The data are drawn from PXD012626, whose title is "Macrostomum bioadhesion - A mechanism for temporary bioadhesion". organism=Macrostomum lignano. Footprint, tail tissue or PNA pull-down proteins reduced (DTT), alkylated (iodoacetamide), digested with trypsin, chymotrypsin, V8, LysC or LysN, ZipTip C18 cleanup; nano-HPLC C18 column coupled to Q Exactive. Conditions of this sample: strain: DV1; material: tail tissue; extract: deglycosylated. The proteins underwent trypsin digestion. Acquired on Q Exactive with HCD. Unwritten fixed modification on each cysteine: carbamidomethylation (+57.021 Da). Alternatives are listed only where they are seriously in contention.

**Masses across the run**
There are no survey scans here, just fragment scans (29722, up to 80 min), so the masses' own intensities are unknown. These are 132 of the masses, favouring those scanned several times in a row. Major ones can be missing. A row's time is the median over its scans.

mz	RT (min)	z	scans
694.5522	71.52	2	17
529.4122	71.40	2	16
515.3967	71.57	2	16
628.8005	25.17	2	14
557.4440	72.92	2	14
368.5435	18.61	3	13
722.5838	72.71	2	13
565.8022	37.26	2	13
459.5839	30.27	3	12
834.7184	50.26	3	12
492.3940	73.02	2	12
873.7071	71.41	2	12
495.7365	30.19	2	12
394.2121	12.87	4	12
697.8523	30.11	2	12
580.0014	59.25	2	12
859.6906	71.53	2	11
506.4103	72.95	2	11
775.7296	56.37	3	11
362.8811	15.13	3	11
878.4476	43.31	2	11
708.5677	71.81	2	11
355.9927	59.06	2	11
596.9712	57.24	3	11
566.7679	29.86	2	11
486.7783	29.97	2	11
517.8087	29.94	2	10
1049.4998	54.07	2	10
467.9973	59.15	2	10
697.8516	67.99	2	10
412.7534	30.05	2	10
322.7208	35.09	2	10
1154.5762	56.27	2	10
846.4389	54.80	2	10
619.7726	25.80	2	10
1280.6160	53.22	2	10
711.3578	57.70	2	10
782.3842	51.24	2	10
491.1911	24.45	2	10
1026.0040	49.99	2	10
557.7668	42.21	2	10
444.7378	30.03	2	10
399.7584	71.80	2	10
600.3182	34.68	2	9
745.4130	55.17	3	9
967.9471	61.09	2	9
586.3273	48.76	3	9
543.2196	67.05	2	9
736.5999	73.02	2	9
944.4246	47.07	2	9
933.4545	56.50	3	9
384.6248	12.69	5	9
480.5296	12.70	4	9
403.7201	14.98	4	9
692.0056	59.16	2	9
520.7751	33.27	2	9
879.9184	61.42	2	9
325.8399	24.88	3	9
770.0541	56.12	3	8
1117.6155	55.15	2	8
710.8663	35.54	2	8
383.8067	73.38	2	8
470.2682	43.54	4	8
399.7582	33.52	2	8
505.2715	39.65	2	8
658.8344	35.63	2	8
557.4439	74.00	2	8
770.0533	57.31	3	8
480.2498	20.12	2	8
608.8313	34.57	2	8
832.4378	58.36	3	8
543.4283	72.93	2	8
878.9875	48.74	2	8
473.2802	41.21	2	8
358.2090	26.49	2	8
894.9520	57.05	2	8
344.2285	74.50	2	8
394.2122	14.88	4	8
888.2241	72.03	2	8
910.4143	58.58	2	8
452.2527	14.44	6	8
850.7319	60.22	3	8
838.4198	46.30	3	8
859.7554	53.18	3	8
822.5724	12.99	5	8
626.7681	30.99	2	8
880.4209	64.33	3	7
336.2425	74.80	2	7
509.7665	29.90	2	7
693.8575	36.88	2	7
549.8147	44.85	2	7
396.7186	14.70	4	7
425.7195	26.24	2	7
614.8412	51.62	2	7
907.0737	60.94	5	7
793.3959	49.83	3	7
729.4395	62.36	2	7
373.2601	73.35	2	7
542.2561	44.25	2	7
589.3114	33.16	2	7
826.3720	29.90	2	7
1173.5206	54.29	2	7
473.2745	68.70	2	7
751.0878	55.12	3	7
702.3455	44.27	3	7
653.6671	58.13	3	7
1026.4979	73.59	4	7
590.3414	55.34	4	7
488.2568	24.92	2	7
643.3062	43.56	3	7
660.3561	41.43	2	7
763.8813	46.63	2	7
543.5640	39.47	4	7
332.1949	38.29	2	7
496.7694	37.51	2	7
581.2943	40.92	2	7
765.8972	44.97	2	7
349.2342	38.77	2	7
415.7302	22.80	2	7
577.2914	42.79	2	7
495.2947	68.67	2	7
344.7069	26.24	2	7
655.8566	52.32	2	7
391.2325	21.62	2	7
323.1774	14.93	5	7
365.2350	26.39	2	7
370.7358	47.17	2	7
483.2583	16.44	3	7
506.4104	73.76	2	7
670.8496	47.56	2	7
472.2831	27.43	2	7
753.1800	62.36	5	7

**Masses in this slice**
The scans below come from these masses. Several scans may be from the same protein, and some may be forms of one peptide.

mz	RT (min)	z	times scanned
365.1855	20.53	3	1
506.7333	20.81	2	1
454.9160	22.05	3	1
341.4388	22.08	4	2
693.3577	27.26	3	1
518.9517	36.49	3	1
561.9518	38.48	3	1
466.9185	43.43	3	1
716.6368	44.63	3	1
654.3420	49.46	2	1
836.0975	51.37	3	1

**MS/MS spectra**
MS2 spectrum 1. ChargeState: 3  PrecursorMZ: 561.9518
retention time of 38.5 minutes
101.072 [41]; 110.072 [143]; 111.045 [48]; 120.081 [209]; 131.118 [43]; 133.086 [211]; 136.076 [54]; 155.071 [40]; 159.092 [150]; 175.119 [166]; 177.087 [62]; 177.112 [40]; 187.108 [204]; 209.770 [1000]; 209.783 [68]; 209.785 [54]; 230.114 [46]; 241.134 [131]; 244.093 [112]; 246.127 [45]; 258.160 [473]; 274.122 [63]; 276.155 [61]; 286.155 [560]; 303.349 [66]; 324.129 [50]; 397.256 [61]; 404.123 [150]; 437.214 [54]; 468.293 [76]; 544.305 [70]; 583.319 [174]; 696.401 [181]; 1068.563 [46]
Putative peptide: ICDQVSDAVLDAHLK
Estimated probability: 0.90
Other candidates: -
Fragment annotation:
| m/z | ion |
|---|---|
| 101.07 | immonium Q |
| 110.07 | immonium H |
| 246.13 | a2 |
| 274.12 | b2 |
| 397.26 | y3 |
| 468.29 | y4 |
| 583.32 | y5 |
| 696.40 | y6 |
| 1068.56 | y10 |

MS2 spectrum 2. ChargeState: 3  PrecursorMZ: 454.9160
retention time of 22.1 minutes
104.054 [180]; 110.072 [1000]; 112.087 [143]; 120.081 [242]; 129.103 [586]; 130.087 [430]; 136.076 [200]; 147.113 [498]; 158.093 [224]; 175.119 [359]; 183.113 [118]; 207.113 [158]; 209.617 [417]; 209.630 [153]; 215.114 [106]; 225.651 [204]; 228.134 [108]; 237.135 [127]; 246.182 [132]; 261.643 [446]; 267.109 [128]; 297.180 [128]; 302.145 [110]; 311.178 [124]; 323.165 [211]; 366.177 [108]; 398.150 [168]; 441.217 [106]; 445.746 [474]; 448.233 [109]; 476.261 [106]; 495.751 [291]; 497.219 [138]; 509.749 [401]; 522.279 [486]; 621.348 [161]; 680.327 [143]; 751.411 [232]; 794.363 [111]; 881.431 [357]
Putative peptide: LRHDVMEHVVK
Estimated probability: 0.99
Other candidates: -
Fragment annotation:
| m/z | ion |
|---|---|
| 104.05 | immonium M |
| 110.07 | immonium H |
| 112.09 | immonium R-NH3 |
| 129.10 | y1-H2O |
| 130.09 | y1-NH3 |
| 147.11 | y1 |
| 237.14 | internal HV |
| 246.18 | y2 |
| 261.64 | b4^2 |
| 267.11 | internal EH |
| 311.18 | b5^2 |
| 366.18 | internal EHV |
| 398.15 | internal MEH |
| 441.22 | b7^2 |
| 497.22 | internal VMEH |
| 509.75 | b8^2 |
| 522.28 | b4 |
| 621.35 | b5 |
| 881.43 | b7 |

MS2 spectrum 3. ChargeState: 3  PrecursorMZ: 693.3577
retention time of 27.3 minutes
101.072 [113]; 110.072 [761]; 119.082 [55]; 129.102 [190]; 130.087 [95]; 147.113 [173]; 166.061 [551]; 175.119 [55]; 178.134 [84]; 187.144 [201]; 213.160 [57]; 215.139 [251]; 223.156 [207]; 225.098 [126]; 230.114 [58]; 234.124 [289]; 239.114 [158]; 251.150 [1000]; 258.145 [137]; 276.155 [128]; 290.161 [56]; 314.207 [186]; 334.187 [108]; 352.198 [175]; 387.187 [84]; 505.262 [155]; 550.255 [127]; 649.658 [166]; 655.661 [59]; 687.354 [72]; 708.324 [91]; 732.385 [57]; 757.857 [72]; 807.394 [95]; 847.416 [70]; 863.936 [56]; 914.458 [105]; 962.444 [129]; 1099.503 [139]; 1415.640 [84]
Putative peptide: IHTIVVSTQHDDNITQEK
Estimated probability: 0.99
Other candidates: -
Fragment annotation:
| m/z | ion |
|---|---|
| 101.07 | immonium Q |
| 110.07 | immonium H |
| 129.10 | y1-H2O |
| 130.09 | y1-NH3 |
| 147.11 | y1 |
| 187.14 | internal TI-CO |
| 213.16 | internal IV |
| 215.14 | internal TI |
| 223.16 | a2 |
| 230.11 | internal TQ |
| 239.11 | internal HT |
| 251.15 | b2 |
| 258.15 | y2-H2O |
| 276.16 | y2 |
| 314.21 | internal TIV |
| 334.19 | b3-H2O |
| 352.20 | b3 |
| 387.19 | y3-NH3 |
| 505.26 | y4 |
| 550.26 | y9^2 |
| 655.66 | y17^3 |
| 687.35 | prec-H2O^3 |
| 708.32 | y12^2 |
| 732.39 | y6 |
| 757.86 | y13^2 |
| 807.39 | y14^2 |
| 847.42 | y7 |
| 863.94 | y15^2 |
| 914.46 | y16^2 |
| 962.44 | y8 |
| 1099.50 | y9 |
| 1415.64 | y12 |

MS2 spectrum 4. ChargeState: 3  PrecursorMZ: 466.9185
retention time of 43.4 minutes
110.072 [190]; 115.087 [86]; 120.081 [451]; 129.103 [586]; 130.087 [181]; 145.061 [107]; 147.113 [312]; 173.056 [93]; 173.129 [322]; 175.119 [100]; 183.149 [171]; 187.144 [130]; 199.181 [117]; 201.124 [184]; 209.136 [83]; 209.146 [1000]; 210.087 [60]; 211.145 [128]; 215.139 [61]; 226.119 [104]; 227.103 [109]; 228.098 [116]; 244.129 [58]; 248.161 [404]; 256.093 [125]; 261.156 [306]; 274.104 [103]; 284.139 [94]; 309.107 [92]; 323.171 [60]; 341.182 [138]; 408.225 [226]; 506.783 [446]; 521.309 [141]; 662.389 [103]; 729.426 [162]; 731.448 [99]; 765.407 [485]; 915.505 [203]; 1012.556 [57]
Putative peptide: DGTLPWLRPDTK
Estimated probability: 0.99
Other candidates: -
Fragment annotation:
| m/z | ion |
|---|---|
| 129.10 | y1-H2O |
| 130.09 | y1-NH3 |
| 145.06 | a2 |
| 147.11 | y1 |
| 173.06 | b2 |
| 248.16 | y2 |
| 256.09 | b3-H2O |
| 274.10 | b3 |
| 506.78 | y8^2 |
| 729.43 | y6 |
| 765.41 | internal PWLRPD |
| 915.51 | y7 |
| 1012.56 | y8 |

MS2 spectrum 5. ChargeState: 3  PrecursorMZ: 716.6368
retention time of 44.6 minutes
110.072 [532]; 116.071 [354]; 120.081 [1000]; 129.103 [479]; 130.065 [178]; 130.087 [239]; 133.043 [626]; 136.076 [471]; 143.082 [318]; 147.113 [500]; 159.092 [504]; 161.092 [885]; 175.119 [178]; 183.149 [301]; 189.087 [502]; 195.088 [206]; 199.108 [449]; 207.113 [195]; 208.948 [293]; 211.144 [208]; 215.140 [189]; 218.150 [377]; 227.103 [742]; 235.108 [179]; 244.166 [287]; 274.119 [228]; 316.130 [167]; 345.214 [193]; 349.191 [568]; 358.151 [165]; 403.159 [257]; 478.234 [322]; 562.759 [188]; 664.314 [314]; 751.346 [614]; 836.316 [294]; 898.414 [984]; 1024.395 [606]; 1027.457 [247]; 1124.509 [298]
Putative peptide: TSCYGHFGNPEFSWEMAK
Estimated probability: 0.99
Other candidates: -
Fragment annotation:
| m/z | ion |
|---|---|
| 110.07 | immonium H |
| 120.08 | immonium F |
| 129.10 | y1-H2O |
| 130.09 | y1-NH3 |
| 133.04 | immonium C(cam) |
| 136.08 | immonium Y |
| 147.11 | y1 |
| 159.09 | immonium W |
| 161.09 | a2 |
| 189.09 | b2 |
| 195.09 | internal GH |
| 199.11 | internal PE-CO |
| 207.11 | internal FS-CO |
| 218.15 | y2 |
| 227.10 | internal PE |
| 235.11 | internal FS |
| 274.12 | internal SW |
| 316.13 | internal WE |
| 349.19 | y3 |
| 358.15 | internal YGH |
| 403.16 | internal SWE |
| 478.23 | y4 |
| 562.76 | y9^2 |
| 664.31 | y5 |
| 751.35 | y6 |
| 898.41 | y7 |
| 1024.40 | b9 |
| 1027.46 | y8 |
| 1124.51 | y9 |

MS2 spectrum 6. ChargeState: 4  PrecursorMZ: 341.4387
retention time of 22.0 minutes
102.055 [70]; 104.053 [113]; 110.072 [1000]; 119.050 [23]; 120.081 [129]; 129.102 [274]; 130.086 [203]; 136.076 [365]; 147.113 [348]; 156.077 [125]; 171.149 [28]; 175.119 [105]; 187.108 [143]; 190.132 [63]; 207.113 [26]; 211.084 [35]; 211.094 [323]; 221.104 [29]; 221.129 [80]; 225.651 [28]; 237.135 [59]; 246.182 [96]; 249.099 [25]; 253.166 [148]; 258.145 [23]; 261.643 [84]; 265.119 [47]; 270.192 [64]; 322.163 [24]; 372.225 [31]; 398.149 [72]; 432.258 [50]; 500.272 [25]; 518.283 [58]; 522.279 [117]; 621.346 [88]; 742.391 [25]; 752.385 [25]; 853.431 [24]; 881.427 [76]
The same neutral mass as scan 2, in a different charge state and at about the same time. The peaks in common include that scan's b4, b4^2, b5, b7, y1 and y2.
Putative peptide: LRHDVMEHVVK
Estimated probability: 0.99
Other candidates: -
Fragment annotation:
| m/z | ion |
|---|---|
| 102.06 | immonium E |
| 104.05 | immonium M |
| 110.07 | immonium H |
| 129.10 | y1-H2O |
| 130.09 | y1-NH3 |
| 147.11 | y1 |
| 237.14 | internal HV |
| 246.18 | y2 |
| 253.17 | b2-NH3 |
| 261.64 | b4^2 |
| 270.19 | b2 |
| 398.15 | internal MEH |
| 522.28 | b4 |
| 621.35 | b5 |
| 742.39 | y6 |
| 752.39 | b6 |
| 853.43 | a7 |
| 881.43 | b7 |

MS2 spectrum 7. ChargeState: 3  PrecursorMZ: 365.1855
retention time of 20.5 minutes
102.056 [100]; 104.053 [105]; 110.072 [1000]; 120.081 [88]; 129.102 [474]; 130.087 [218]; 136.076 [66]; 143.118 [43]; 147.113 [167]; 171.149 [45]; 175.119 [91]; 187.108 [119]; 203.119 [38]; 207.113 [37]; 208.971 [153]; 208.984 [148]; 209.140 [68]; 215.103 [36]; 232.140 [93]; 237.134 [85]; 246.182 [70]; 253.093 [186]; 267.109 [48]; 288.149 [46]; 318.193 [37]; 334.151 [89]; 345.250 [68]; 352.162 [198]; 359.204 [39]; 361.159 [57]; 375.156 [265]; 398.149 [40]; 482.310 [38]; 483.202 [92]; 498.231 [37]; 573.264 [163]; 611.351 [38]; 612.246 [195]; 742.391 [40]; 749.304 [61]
Against scan 6, this peptide measures about 269.19 Da lighter. Shared peaks include that scan's y1, y2 and y6. Moved by the same mass: that scan's b4 to 253.09 (b2 here), b5 to 352.16 (b3 here), b6 to 483.20 (b4 here), b7 to 612.25 (b5 here).
Putative peptide: HDVMEHVVK
Estimated probability: 0.90
Other candidates: -
Fragment annotation:
| m/z | ion |
|---|---|
| 102.06 | immonium E |
| 104.05 | immonium M |
| 110.07 | immonium H |
| 129.10 | y1-H2O |
| 130.09 | y1-NH3 |
| 147.11 | y1 |
| 187.11 | internal DV-CO |
| 209.14 | internal HV-CO |
| 215.10 | internal DV |
| 237.13 | internal HV |
| 246.18 | y2 |
| 253.09 | b2 |
| 267.11 | internal EH |
| 334.15 | b3-H2O |
| 345.25 | y3 |
| 352.16 | b3 |
| 375.16 | b6^2 |
| 398.15 | internal MEH |
| 482.31 | y4 |
| 483.20 | b4 |
| 611.35 | y5 |
| 612.25 | b5 |
| 742.39 | y6 |
| 749.30 | b6 |

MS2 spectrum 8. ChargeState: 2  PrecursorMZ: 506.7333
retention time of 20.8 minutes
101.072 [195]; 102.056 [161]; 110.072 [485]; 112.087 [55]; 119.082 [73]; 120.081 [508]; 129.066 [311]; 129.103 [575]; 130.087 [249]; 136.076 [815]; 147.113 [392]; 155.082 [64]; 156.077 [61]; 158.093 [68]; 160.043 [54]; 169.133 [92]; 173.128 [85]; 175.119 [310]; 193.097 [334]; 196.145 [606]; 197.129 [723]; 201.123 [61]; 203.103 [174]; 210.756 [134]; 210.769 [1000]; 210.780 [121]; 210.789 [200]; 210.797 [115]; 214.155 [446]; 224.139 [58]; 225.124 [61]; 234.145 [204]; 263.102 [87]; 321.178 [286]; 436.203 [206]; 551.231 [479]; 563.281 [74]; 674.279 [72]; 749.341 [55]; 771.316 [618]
Putative peptide: QIGYDDSSK
Estimated probability: 0.99
Other candidates: -
Fragment annotation:
| m/z | ion |
|---|---|
| 101.07 | a1 |
| 129.10 | y1-H2O |
| 130.09 | y1-NH3 |
| 136.08 | immonium Y |
| 147.11 | y1 |
| 214.16 | a2 |
| 224.14 | b2-H2O |
| 225.12 | b2-NH3 |
| 234.15 | y2 |
| 321.18 | y3 |
| 436.20 | y4 |
| 551.23 | y5 |
| 674.28 | b6-H2O |
| 771.32 | y7 |

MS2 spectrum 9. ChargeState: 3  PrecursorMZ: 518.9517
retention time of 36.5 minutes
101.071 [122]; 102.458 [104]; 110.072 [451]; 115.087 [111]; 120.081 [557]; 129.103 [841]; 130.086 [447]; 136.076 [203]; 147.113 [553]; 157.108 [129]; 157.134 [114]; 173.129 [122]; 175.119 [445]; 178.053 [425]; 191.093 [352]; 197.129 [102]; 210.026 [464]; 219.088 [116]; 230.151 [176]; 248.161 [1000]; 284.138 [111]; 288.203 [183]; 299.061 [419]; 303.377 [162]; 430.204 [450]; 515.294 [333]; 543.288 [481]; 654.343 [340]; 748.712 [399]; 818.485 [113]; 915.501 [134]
Compared with scan 4, this peptide measures about 156.10 Da heavier. The peaks in common include that scan's y1, y2 and y7. Moved by the same mass: that scan's b3 to 430.20 (b4 here).
Putative peptide: RDGTLPWLRPDTK
Estimated probability: 0.90
Other candidates: -
Fragment annotation:
| m/z | ion |
|---|---|
| 129.10 | y1-H2O |
| 130.09 | y1-NH3 |
| 147.11 | y1 |
| 230.15 | y2-H2O |
| 248.16 | y2 |
| 430.20 | b4 |
| 515.29 | a5 |
| 543.29 | b5 |
| 654.34 | b11^2 |
| 915.50 | y7 |

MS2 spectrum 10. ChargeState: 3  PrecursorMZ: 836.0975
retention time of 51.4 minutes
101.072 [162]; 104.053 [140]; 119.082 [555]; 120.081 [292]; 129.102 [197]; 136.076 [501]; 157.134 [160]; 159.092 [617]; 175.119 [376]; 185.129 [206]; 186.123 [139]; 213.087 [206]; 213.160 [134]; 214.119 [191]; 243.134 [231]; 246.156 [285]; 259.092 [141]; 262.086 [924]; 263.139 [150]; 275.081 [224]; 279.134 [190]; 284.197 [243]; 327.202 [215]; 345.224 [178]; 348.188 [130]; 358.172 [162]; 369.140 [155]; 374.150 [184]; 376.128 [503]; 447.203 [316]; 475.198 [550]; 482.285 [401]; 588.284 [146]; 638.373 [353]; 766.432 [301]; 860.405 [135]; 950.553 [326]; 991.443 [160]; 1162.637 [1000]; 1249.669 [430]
Putative peptide: TCNVLVALEEQSPDIAQGVHVAR
Estimated probability: 0.99
Other candidates: -
Fragment annotation:
| m/z | ion |
|---|---|
| 101.07 | immonium Q |
| 157.13 | internal AL-CO |
| 175.12 | y1 |
| 185.13 | internal AL |
| 186.12 | internal NV-CO |
| 213.09 | internal PD |
| 213.16 | internal VL |
| 214.12 | internal NV |
| 243.13 | internal LE |
| 246.16 | y2 |
| 259.09 | internal EE |
| 262.09 | b2 |
| 275.08 | internal CN |
| 284.20 | internal LVA |
| 327.20 | internal NVL |
| 345.22 | y3 |
| 374.15 | internal CNV |
| 376.13 | b3 |
| 447.20 | a4 |
| 475.20 | b4 |
| 482.29 | y4 |
| 588.28 | b5 |
| 638.37 | y6 |
| 766.43 | y7 |
| 950.55 | y9 |
| 1162.64 | y11 |
| 1249.67 | y12 |

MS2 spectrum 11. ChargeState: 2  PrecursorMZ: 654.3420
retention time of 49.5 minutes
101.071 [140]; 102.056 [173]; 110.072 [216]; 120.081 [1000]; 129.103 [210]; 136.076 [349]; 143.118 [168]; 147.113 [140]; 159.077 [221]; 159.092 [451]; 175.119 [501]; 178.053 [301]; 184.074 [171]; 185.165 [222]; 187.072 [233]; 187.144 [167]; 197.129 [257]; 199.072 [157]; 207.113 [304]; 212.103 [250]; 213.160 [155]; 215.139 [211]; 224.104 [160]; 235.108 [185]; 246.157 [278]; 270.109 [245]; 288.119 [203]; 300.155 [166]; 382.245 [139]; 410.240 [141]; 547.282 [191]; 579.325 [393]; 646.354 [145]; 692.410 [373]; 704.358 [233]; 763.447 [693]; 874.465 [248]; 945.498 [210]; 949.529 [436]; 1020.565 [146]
Putative peptide: ESAAWALGYIAR
Estimated probability: 0.99
Other candidates: -
Fragment annotation:
| m/z | ion |
|---|---|
| 102.06 | a1 |
| 136.08 | immonium Y |
| 159.08 | internal SA |
| 159.09 | immonium W |
| 175.12 | y1 |
| 199.07 | b2-H2O |
| 246.16 | y2 |
| 270.11 | b3-H2O |
| 288.12 | b3 |
| 579.33 | y5 |
| 692.41 | y6 |
| 763.45 | y7 |
| 949.53 | y8 |
| 1020.57 | y9 |

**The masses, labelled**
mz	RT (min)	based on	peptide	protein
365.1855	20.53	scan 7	HDVMEHVVK	S-adenosylmethionine synthase (A0A267EMZ1)
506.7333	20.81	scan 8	QIGYDDSSK	S-adenosylmethionine synthase (A0A267EMZ1)
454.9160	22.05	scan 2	LRHDVMEHVVK	S-adenosylmethionine synthase (A0A267EMZ1)
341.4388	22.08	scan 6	LRHDVMEHVVK	S-adenosylmethionine synthase (A0A267EMZ1)
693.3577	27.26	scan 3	IHTIVVSTQHDDNITQEK	S-adenosylmethionine synthase (A0A267EMZ1)
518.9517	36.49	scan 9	RDGTLPWLRPDTK	S-adenosylmethionine synthase (A0A267EMZ1)
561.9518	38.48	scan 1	ICDQVSDAVLDAHLK	S-adenosylmethionine synthase (A0A267EMZ1)
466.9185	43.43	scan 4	DGTLPWLRPDTK	S-adenosylmethionine synthase (A0A267EMZ1)
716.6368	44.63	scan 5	TSCYGHFGNPEFSWEMAK	S-adenosylmethionine synthase (A0A267EMZ1)
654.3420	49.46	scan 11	ESAAWALGYIAR	Sperm-associated antigen 6 (A0A267DQ56)
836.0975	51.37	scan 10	TCNVLVALEEQSPDIAQGVHVAR	S-adenosylmethionine synthase (A0A267EMZ1)

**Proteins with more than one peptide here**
- Scans 1, 2, 3, 4, 5, 6, 7, 8, 9 and 10: 9 peptides of S-adenosylmethionine synthase (BOX15_Mlig014959g2, A0A267EMZ1). These scans cover residues 27-41, 83-91, 97-119, 163-175, 194-222 and 368-385 of its 389 residues.